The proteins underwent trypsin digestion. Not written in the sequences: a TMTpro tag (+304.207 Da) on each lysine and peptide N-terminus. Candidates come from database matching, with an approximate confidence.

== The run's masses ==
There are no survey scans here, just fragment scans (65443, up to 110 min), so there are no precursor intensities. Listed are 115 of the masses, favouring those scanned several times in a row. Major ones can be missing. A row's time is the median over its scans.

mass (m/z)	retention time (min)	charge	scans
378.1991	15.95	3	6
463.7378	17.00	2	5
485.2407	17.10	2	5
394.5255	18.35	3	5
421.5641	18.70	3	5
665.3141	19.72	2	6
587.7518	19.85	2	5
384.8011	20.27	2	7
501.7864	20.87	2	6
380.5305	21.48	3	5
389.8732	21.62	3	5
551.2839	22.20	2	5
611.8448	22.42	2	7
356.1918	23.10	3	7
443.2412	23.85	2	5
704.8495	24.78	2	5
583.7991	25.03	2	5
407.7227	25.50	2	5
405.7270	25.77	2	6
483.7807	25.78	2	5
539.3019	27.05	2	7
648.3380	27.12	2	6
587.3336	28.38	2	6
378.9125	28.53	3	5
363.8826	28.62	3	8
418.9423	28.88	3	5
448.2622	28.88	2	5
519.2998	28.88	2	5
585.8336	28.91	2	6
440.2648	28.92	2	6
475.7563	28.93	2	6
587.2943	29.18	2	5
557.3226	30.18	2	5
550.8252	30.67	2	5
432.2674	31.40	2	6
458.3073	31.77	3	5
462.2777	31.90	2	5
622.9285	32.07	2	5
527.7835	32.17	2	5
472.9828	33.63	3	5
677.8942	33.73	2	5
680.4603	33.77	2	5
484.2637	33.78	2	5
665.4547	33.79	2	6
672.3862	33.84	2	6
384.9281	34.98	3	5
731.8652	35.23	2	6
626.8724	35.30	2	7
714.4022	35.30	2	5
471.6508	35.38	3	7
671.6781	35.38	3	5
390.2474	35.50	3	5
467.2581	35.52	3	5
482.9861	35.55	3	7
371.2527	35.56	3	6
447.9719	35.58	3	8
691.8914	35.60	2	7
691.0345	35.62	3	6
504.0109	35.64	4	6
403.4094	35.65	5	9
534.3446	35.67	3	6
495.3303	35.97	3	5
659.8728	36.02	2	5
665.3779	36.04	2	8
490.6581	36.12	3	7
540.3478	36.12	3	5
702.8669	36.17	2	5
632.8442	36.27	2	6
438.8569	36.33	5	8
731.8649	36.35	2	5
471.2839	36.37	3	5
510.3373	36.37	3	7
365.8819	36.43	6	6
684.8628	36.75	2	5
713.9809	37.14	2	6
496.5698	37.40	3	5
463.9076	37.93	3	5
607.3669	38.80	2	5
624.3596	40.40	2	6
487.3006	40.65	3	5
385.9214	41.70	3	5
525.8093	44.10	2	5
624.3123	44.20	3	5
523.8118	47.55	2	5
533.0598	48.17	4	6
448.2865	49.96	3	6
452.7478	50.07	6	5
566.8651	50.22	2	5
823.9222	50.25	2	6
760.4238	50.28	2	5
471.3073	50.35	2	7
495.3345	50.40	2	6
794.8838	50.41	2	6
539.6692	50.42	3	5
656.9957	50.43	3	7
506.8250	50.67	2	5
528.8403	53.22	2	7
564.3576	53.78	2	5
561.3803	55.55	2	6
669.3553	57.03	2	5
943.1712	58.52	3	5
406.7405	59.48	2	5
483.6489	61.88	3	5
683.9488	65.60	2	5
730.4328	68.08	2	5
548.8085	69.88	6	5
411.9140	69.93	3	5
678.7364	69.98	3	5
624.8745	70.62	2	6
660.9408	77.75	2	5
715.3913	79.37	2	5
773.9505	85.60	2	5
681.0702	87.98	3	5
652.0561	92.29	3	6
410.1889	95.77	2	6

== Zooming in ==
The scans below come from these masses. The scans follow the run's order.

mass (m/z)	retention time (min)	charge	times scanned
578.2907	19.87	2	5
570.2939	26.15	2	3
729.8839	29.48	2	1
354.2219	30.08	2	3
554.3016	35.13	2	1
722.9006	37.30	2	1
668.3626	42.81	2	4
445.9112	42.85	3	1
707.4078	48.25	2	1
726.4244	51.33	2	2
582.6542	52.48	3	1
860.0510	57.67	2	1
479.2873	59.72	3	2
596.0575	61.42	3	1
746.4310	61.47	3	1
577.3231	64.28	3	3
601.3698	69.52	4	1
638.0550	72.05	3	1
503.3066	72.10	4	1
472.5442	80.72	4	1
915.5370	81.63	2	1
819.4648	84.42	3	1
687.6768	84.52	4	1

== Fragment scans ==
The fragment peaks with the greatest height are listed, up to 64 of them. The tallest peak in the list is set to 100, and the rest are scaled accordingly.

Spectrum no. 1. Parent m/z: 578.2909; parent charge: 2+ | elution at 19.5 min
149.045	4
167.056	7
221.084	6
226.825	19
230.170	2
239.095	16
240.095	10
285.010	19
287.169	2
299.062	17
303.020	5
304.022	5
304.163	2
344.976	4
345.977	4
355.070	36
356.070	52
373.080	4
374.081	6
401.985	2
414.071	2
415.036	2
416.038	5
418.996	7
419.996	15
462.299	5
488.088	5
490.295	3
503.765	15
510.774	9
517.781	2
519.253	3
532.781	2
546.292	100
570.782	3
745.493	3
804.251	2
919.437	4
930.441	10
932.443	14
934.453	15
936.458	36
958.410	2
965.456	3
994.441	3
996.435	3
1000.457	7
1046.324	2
Peaks accounted for:
304.163	y(2)
519.253	y(4)
490.295	b(2)
462.299	a(2)
546.292	parent-64^2
Peptide call: ANM(ox)QSER
Assignment confidence: 90%

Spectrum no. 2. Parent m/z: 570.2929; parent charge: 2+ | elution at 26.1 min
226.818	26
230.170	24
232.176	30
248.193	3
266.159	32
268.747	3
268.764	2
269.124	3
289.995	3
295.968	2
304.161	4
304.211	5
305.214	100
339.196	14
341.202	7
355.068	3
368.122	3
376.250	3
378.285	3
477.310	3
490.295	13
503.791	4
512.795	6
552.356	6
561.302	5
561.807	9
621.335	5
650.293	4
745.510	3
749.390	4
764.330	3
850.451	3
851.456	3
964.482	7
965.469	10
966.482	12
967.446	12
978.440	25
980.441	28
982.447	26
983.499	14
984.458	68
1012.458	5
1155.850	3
Peaks accounted for:
304.161	y(2)
650.293	y(5)
764.330	y(6)
376.250	b(1)
490.295	b(2)
621.335	b(3)
749.390	b(4)
965.469	b(6)
305.214	cleaved tag
Peptide call: ANMQSER
Assignment confidence: 90%

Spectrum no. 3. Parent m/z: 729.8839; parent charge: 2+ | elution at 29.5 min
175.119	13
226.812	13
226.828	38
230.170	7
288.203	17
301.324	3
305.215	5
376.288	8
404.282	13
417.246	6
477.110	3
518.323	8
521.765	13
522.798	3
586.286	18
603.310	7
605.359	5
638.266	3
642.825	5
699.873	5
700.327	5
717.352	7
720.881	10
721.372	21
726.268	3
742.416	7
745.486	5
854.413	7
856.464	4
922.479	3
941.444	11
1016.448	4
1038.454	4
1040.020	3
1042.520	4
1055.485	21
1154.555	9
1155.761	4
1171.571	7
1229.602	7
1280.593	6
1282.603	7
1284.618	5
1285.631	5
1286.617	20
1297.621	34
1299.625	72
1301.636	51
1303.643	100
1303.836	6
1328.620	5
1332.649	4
Peaks accounted for:
175.119	y(1)
288.203	y(2)
417.246	y(3)
603.310	y(5)
717.352	y(6)
854.413	y(7)
941.444	y(8)
1055.485	y(9)
404.282	b(1)
518.323	b(2)
605.359	b(3)
742.416	b(4)
856.464	b(5)
1042.520	b(7)
521.765	b(7)^2
1171.571	b(8)
586.286	b(8)^2
642.825	b(9)^2
700.327	y(6)-17
1038.454	y(9)-17
376.288	a(1)
720.881	parent-18^2
721.372	parent-17^2
305.215	cleaved tag
Peptide call: VNSHNGEELR
Assignment confidence: 99%

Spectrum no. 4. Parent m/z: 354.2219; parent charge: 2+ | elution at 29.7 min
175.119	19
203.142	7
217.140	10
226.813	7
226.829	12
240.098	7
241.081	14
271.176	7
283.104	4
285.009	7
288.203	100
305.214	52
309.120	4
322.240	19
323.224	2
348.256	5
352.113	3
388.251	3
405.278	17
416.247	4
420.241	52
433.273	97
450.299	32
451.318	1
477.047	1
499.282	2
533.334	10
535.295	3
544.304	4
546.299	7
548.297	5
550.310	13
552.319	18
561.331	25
Peaks accounted for: none
Peptide call: unidentified

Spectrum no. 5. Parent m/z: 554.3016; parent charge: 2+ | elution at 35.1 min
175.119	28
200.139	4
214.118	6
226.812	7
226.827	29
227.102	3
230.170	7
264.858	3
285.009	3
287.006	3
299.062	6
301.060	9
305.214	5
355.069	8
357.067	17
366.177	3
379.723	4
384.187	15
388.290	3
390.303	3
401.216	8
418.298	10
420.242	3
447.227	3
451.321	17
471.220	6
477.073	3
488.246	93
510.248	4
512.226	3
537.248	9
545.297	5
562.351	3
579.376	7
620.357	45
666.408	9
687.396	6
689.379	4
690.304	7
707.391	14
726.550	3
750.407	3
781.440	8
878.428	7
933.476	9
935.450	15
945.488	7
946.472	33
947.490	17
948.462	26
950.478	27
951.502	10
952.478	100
Peaks accounted for:
175.119	y(1)
401.216	y(3)
488.246	y(4)
690.304	y(6)
418.298	b(1)
620.357	b(3)
707.391	b(4)
933.476	b(6)
384.187	y(3)-17
471.220	y(4)-17
689.379	b(4)-18
390.303	a(1)
545.297	parent-18^2
305.214	cleaved tag
Peptide call: LSDSPER
Assignment confidence: 80%
Runners-up: something unlisted - 20%

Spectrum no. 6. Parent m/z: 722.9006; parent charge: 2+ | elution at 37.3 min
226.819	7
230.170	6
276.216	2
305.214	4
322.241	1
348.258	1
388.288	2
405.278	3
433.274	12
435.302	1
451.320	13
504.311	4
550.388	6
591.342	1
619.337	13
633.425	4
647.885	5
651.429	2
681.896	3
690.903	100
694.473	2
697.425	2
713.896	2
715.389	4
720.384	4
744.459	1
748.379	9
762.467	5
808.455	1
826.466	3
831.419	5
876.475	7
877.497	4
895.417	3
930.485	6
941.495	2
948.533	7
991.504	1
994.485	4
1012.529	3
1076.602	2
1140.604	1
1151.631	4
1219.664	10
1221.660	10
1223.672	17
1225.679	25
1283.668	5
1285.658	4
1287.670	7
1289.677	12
Peaks accounted for:
451.320	y(1)
550.388	y(2)
697.425	y(3)
826.466	y(4)
941.495	y(5)
1012.529	y(6)
433.274	b(1)
504.311	b(2)
619.337	b(3)
748.379	b(4)
895.417	b(5)
994.485	b(6)
633.425	y(3)-64
762.467	y(4)-64
808.455	y(4)-18
877.497	y(5)-64
948.533	y(6)-64
831.419	b(5)-64
930.485	b(6)-64
405.278	a(1)
591.342	a(3)
720.384	a(4)
690.903	parent-64^2
713.896	parent-18^2
305.214	cleaved tag
Peptide call: QADEM(ox)VK
Assignment confidence: 99%

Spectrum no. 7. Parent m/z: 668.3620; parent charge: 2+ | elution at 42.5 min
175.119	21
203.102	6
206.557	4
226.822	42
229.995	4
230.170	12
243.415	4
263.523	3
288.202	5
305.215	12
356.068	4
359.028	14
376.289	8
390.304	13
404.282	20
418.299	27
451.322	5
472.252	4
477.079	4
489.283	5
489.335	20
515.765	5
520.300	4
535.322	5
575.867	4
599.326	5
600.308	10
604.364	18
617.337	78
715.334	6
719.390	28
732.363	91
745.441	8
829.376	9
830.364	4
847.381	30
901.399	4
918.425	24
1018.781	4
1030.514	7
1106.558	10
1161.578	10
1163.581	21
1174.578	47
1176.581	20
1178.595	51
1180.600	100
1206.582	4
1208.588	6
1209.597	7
Peaks accounted for:
175.119	y(1)
288.202	y(2)
489.283	y(4)
617.337	y(5)
732.363	y(6)
918.425	y(8)
418.299	b(1)
489.335	b(2)
604.364	b(3)
719.390	b(4)
472.252	y(4)-17
599.326	y(5)-18
600.308	y(5)-17
715.334	y(6)-17
829.376	y(7)-18
830.364	y(7)-17
901.399	y(8)-17
1030.514	b(7)-18
390.304	a(1)
305.215	cleaved tag
Peptide call: IADDQNSLR
Assignment confidence: 99%

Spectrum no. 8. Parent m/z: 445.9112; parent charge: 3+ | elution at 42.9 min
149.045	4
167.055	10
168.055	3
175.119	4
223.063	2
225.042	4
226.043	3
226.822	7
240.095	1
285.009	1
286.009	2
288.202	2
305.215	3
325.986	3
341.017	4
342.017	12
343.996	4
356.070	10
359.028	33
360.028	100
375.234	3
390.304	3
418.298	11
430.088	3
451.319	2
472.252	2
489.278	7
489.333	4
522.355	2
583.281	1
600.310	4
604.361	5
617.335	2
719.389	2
The same neutral mass as scan 7, at another charge and at about the same time. Shared peaks include scan 7's b(1), b(2), b(3), b(4), y(1), y(2), y(4) and y(5).
Peaks accounted for:
175.119	y(1)
288.202	y(2)
375.234	y(3)
489.278	y(4)
617.335	y(5)
418.298	b(1)
489.333	b(2)
604.361	b(3)
719.389	b(4)
472.252	y(4)-17
600.310	y(5)-17
390.304	a(1)
305.215	cleaved tag
Peptide call: IADDQNSLR
Assignment confidence: 99%

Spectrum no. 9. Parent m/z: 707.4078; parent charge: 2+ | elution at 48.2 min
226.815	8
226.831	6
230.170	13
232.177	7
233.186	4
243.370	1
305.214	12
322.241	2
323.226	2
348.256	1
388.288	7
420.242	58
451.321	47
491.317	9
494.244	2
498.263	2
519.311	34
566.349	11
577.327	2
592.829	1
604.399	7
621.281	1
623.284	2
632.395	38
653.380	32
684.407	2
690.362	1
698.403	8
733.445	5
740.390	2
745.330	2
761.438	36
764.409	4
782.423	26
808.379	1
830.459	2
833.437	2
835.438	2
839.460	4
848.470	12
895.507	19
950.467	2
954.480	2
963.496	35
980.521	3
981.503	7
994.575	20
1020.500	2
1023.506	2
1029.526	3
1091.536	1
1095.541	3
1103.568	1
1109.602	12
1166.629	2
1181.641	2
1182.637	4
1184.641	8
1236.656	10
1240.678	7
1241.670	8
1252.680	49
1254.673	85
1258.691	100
Peaks accounted for:
451.321	y(1)
566.349	y(2)
653.380	y(3)
782.423	y(4)
895.507	y(5)
994.575	y(6)
420.242	b(1)
519.311	b(2)
632.395	b(3)
761.438	b(4)
848.470	b(5)
963.496	b(6)
764.409	y(4)-18
830.459	b(5)-18
491.317	a(2)
604.399	a(3)
733.445	a(4)
698.403	parent-18^2
305.214	cleaved tag
Peptide call: DVIESDK
Assignment confidence: 99%

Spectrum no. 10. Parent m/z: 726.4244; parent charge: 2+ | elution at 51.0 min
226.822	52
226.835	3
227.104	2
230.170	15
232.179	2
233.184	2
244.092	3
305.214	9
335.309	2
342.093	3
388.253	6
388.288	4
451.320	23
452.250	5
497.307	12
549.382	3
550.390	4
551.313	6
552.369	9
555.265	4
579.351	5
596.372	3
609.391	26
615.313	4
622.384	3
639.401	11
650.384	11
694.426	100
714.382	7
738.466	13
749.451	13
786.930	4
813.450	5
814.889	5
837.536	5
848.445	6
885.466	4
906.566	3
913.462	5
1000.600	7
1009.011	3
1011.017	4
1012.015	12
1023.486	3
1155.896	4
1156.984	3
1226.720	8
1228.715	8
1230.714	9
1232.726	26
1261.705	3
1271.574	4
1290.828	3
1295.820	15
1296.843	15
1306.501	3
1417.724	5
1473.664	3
Peaks accounted for:
451.320	y(1)
552.369	y(2)
639.401	y(3)
738.466	y(4)
837.536	y(5)
1000.600	y(6)
452.250	b(1)
615.313	b(2)
714.382	b(3)
813.450	b(4)
551.313	b(2)-64
650.384	b(3)-64
749.451	b(4)-64
694.426	parent-64^2
305.214	cleaved tag
Peptide call: M(ox)YVVSTK
Assignment confidence: 99%

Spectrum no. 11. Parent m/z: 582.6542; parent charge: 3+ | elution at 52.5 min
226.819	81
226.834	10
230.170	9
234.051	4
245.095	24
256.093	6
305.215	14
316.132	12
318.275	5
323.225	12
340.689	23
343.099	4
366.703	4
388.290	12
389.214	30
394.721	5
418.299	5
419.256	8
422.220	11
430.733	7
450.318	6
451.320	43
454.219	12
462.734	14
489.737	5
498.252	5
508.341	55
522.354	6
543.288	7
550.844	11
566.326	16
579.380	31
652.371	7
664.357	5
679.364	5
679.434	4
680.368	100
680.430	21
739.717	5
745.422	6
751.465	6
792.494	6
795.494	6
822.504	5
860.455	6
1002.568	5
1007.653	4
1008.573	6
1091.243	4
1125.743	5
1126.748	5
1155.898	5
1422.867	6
Peaks accounted for:
451.320	y(1)
508.341	y(2)
579.380	y(3)
680.430	y(4)
751.465	y(5)
822.504	y(6)
664.357	y(10)^2
419.256	b(1)
566.326	b(2)
680.368	b(3)
860.455	b(5)-64
652.371	a(3)
245.095	internal PM(ox)
316.132	internal PM(ox)A
305.215	cleaved tag
Peptide call: NFNPM(ox)AATAGK
Assignment confidence: 99%

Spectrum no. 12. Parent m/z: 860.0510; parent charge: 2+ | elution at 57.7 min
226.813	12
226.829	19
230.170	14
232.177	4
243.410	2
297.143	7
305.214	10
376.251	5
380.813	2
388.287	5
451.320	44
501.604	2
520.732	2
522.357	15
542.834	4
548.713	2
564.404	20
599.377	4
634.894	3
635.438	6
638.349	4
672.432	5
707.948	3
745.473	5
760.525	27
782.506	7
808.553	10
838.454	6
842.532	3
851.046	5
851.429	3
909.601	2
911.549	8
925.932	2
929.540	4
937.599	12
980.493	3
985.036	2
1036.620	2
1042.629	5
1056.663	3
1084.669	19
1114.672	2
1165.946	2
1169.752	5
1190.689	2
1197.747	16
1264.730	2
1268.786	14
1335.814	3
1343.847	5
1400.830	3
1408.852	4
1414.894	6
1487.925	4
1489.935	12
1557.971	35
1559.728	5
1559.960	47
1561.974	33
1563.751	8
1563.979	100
Peaks accounted for:
451.320	y(1)
522.357	y(2)
635.438	y(3)
782.506	y(4)
911.549	y(5)
1343.847	y(6)
672.432	y(6)^2
376.251	b(1)
808.553	b(2)
937.599	b(3)
1084.669	b(4)
542.834	b(4)^2
1197.747	b(5)
599.377	b(5)^2
1268.786	b(6)
634.894	b(6)^2
909.601	a(3)
1056.663	a(4)
1169.752	a(5)
851.046	parent-18^2
305.214	cleaved tag
Peptide call: AKEFIAK
Assignment confidence: 98%

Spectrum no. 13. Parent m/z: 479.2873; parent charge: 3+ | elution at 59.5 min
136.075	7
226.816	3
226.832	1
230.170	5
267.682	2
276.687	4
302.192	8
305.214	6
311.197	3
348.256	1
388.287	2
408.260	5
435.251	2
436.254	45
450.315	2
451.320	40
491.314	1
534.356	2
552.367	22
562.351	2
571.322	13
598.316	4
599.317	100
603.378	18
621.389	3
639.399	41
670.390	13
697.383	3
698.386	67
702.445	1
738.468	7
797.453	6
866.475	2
Relative to scan 10, the neutral mass is about 15.99 Da lighter. The peaks in common include scan 10's y(1), y(2), y(3) and y(4). Moved by the same mass: scan 10's b(1) to 436.254, b(2) to 599.317, b(3) to 698.386, b(4) to 797.453.
Peaks accounted for:
451.320	y(1)
552.367	y(2)
276.687	y(2)^2
639.399	y(3)
738.468	y(4)
436.254	b(1)
599.317	b(2)
698.386	b(3)
797.453	b(4)
534.356	y(2)-18
267.682	y(2)-18^2
621.389	y(3)-18
311.197	y(3)-18^2
866.475	b(5)-18
408.260	a(1)
571.322	a(2)
670.390	a(3)
136.075	imm. Y
305.214	cleaved tag
Peptide call: MYVVSTK
Assignment confidence: 99%

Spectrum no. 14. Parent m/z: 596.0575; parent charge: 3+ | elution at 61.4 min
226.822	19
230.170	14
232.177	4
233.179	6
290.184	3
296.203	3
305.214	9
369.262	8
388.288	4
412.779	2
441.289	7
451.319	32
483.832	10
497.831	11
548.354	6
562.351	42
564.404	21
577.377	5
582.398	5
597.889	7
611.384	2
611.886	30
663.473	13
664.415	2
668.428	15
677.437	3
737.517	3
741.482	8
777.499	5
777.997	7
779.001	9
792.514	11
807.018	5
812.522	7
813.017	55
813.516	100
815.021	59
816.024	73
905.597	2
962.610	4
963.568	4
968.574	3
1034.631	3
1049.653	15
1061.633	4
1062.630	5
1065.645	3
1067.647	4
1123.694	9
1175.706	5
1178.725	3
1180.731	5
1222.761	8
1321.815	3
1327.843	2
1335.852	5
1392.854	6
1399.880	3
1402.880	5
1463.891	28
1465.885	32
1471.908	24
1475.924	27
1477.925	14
Peaks accounted for:
451.319	y(1)
564.404	y(2)
663.473	y(3)
792.514	y(4)
905.597	y(5)
1049.653	y(7)
737.517	b(1)
369.262	b(1)^2
412.779	b(2)^2
441.289	b(3)^2
497.831	b(4)^2
1123.694	b(5)
562.351	b(5)^2
1222.761	b(6)
611.886	b(6)^2
1335.852	b(7)
668.428	b(7)^2
305.214	cleaved tag
Peptide call: KSGLEVLK
Assignment confidence: 99%

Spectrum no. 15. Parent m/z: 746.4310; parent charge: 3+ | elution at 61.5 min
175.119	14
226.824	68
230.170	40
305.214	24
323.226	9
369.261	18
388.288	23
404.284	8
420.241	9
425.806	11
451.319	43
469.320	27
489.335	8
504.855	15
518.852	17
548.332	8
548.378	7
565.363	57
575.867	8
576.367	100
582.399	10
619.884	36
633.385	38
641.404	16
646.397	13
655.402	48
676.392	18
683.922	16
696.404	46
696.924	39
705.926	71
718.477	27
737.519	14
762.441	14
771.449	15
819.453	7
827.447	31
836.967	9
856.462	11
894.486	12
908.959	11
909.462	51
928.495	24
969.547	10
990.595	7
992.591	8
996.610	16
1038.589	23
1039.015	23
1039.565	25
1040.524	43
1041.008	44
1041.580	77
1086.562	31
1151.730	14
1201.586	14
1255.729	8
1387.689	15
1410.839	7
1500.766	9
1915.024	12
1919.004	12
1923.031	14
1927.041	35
Peaks accounted for:
451.319	y(1)
565.363	y(2)
696.404	y(3)
827.447	y(4)
928.495	y(5)
1086.562	y(7)
1201.586	y(8)
1387.689	y(10)
1500.766	y(11)
737.519	b(1)
369.261	b(1)^2
425.806	b(2)^2
469.320	b(3)^2
518.852	b(4)^2
1151.730	b(5)
576.367	b(5)^2
619.884	b(6)^2
655.402	b(7)^2
1410.839	b(8)
705.926	b(8)^2
771.449	b(9)^2
836.967	b(10)^2
548.332	y(2)-17
646.397	b(7)-18^2
696.924	b(8)-18^2
762.441	b(9)-18^2
305.214	cleaved tag
Peptide call: KISVDSATMMNK
Assignment confidence: 99%

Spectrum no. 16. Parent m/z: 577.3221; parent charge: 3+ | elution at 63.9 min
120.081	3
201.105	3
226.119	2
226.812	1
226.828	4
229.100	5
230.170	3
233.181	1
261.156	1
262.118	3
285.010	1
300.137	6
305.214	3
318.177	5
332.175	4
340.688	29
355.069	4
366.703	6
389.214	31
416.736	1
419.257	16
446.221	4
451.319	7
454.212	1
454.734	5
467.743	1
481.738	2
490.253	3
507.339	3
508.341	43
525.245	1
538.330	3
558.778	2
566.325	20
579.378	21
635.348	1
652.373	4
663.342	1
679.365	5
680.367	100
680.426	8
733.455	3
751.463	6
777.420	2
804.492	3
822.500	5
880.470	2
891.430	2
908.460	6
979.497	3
Relative to scan 11, the neutral mass is about 16.00 Da lighter. The peaks in common include scan 11's b(2), b(3), y(1), y(2), y(3), y(4), y(5) and y(6).
Peaks accounted for:
451.319	y(1)
508.341	y(2)
579.378	y(3)
680.426	y(4)
751.463	y(5)
822.500	y(6)
419.257	b(1)
566.325	b(2)
680.367	b(3)
777.420	b(4)
908.460	b(5)
979.497	b(6)
733.455	y(5)-18
804.492	y(6)-18
663.342	b(3)-17
891.430	b(5)-17
538.330	a(2)
652.373	a(3)
880.470	a(5)
201.105	internal PM-28
229.100	internal PM
262.118	internal FN
300.137	internal PMA
120.081	imm. F
305.214	cleaved tag
Peptide call: NFNPMAATAGK
Assignment confidence: 99%

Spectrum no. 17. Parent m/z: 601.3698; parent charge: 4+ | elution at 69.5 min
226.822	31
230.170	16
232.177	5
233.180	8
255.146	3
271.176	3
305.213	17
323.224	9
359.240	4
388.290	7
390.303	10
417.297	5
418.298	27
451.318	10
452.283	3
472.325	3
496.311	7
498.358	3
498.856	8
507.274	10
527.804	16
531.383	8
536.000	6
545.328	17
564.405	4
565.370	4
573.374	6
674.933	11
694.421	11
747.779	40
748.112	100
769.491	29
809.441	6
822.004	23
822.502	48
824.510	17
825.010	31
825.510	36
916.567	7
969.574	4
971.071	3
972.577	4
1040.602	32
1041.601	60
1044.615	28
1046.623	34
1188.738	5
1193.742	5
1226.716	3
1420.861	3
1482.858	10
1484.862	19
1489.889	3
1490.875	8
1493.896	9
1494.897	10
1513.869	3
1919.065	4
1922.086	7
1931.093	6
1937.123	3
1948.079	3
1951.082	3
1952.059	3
Peaks accounted for:
359.240	y(3)
472.325	y(4)
573.374	y(5)
769.491	y(7)
916.567	y(8)
674.933	y(9)^2
507.274	b(2)
527.804	b(4)^2
496.311	b(5)^3
545.328	b(6)^3
271.176	y(2)-17
305.213	cleaved tag
Peptide call: SDKDKFPVTLAIR
Assignment confidence: 90%

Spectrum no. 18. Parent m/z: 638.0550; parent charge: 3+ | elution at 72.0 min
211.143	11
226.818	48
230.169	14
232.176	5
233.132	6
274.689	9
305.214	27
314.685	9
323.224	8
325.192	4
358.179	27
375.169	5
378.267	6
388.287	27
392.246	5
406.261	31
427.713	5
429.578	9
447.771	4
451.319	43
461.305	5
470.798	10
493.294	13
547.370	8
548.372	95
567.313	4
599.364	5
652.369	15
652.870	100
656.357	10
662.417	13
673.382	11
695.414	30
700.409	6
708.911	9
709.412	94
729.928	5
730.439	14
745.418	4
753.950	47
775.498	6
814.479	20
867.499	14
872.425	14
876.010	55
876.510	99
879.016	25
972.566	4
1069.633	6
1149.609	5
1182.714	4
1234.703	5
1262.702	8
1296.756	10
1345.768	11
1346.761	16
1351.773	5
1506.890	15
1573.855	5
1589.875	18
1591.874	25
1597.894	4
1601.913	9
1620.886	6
Peaks accounted for:
470.798	y(5)^2
1069.633	y(6)
1182.714	y(7)
1296.756	y(8)
1506.890	y(10)
753.950	y(10)^2
406.261	b(1)
730.439	b(4)
972.566	b(6)
378.267	a(1)
305.214	cleaved tag
Peptide call: TPLNLEVSFKR
Assignment confidence: 90%
Apparently also in the isolation window: STYTDKLPLM(ox)INPK/4 at m/z 638.13, with y(1) 451.319, b(2) 493.294, y(2) 548.372, b(3) 656.357, y(3) 662.417, y(4) 775.498, b(5) 872.425

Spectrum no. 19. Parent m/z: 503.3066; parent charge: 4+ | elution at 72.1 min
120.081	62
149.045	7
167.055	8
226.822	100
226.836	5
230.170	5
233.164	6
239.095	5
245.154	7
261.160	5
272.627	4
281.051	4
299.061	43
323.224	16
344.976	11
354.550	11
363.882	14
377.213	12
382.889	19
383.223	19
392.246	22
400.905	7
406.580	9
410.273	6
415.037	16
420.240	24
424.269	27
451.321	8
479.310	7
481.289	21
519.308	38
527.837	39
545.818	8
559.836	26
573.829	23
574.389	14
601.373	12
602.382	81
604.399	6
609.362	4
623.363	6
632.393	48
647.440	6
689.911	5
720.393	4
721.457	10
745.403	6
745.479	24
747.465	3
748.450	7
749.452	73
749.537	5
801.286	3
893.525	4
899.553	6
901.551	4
Peaks accounted for:
451.321	y(1)
647.440	y(3)
559.836	y(7)^2
689.911	y(9)^2
420.240	b(1)
519.308	b(2)
632.393	b(3)
745.479	b(4)
527.837	y(7)-64^2
392.246	a(1)
604.399	a(3)
120.081	imm. F
Peptide call: DVILFPAM(ox)RPVK
Assignment confidence: 99%

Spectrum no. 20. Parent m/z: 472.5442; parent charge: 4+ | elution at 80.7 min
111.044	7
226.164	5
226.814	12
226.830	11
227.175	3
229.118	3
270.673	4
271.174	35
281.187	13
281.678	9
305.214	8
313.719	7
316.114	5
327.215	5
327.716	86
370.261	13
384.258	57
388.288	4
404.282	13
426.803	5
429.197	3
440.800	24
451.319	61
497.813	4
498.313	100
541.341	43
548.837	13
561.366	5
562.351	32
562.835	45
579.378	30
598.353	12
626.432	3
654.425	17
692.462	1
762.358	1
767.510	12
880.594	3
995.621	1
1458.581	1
Peaks accounted for:
451.319	y(1)
226.164	y(1)^2
579.378	y(2)
692.462	y(3)
404.282	b(1)
541.341	b(2)
271.174	b(2)^2
654.425	b(3)
327.716	b(3)^2
767.510	b(4)
384.258	b(4)^2
880.594	b(5)
440.800	b(5)^2
995.621	b(6)
498.313	b(6)^2
562.835	b(7)^2
598.353	b(8)^2
561.366	y(2)-18
562.351	y(2)-17
281.678	y(2)-17^2
626.432	a(3)
227.175	internal LL
229.118	internal LD
316.114	internal DEA
429.197	internal LDEA
305.214	cleaved tag
Peptide call: VHLLLDEALQK
Assignment confidence: 99%

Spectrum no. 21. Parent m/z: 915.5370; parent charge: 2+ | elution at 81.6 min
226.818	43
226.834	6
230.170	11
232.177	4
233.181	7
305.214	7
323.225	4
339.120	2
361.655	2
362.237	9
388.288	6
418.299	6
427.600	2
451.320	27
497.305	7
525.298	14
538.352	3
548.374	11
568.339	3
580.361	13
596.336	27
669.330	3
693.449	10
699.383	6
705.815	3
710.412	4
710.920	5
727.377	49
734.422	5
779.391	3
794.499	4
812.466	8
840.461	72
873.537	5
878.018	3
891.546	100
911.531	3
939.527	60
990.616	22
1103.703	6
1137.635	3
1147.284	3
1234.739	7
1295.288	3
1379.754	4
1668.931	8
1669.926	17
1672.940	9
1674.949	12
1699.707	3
Peaks accounted for:
451.320	y(1)
580.361	y(2)
693.449	y(3)
794.499	y(4)
891.546	y(5)
990.616	y(6)
1103.703	y(7)
1234.739	y(8)
362.237	b(1)
525.298	b(2)
596.336	b(3)
727.377	b(4)
840.461	b(5)
939.527	b(6)
1137.635	b(8)
1379.754	b(10)
873.537	y(5)-18
497.305	a(2)
568.339	a(3)
699.383	a(4)
812.466	a(5)
911.531	a(6)
305.214	cleaved tag
Peptide call: GYAMIVPTLEK
Assignment confidence: 99%

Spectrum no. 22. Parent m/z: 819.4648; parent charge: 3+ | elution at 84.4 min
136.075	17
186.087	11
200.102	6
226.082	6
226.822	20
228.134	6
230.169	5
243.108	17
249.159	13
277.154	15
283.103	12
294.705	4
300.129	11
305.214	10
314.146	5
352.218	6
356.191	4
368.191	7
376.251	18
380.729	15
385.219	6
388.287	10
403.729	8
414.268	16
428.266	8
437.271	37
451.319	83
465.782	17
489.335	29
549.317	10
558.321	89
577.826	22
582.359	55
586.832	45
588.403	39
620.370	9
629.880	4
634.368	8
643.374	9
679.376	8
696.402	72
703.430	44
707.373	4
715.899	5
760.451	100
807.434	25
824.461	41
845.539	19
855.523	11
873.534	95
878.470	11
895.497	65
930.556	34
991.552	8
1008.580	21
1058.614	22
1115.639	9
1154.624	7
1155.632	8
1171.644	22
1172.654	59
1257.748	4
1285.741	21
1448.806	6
Peaks accounted for:
451.319	y(1)
582.359	y(2)
696.402	y(3)
824.461	y(4)
895.497	y(5)
1008.580	y(6)
1171.644	y(7)
376.251	b(1)
489.335	b(2)
588.403	b(3)
703.430	b(4)
760.451	b(5)
873.534	b(6)
930.556	b(7)
1058.614	b(8)
1115.639	b(9)
1172.654	b(10)
1285.741	b(11)
1448.806	b(12)
679.376	y(3)-17
807.434	y(4)-17
878.470	y(5)-17
991.552	y(6)-17
1154.624	y(7)-17
855.523	b(6)-18
1155.632	b(10)-17
845.539	a(6)
1257.748	a(11)
186.087	internal GQ
200.102	internal AQ
228.134	internal GIG
243.108	internal QN
249.159	internal IY-28
277.154	internal IY
300.129	internal GQGG
314.146	internal AQN
356.191	internal GIGQ
136.075	imm. Y
305.214	cleaved tag
Peptide call: ALVDGIGQGGIYLAQNMK
Assignment confidence: 99%

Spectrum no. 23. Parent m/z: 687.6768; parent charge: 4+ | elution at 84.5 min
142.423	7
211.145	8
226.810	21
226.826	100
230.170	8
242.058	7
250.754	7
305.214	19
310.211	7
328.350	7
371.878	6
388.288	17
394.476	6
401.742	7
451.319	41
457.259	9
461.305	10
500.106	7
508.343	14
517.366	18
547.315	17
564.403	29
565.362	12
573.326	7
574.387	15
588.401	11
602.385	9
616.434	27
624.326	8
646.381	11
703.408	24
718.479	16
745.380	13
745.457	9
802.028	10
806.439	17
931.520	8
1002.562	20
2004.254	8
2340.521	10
Peaks accounted for:
451.319	y(1)
508.343	y(2)
718.479	y(4)
802.028	y(9)^2
547.315	b(3)
646.381	b(4)
703.408	b(5)
931.520	b(7)
305.214	cleaved tag
Peptide call: GNAVGVELTPLEKLPIGK
Assignment confidence: 90%

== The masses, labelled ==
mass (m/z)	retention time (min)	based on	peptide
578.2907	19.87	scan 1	ANM(ox)QSER
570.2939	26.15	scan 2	ANMQSER
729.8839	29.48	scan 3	VNSHNGEELR
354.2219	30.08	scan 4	not assigned
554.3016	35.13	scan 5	LSDSPER (uncertain)
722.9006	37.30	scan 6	QADEM(ox)VK
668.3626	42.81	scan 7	IADDQNSLR
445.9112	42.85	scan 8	IADDQNSLR
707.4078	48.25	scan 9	DVIESDK
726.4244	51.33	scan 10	M(ox)YVVSTK
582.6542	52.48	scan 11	NFNPM(ox)AATAGK
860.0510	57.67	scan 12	AKEFIAK
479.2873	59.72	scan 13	MYVVSTK
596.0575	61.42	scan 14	KSGLEVLK
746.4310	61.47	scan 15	KISVDSATMMNK
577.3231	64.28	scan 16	NFNPMAATAGK
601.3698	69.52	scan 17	SDKDKFPVTLAIR
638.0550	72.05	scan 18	TPLNLEVSFKR
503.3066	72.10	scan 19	DVILFPAM(ox)RPVK
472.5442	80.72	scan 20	VHLLLDEALQK
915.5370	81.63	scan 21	GYAMIVPTLEK
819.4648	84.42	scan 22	ALVDGIGQGGIYLAQNMK
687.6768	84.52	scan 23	GNAVGVELTPLEKLPIGK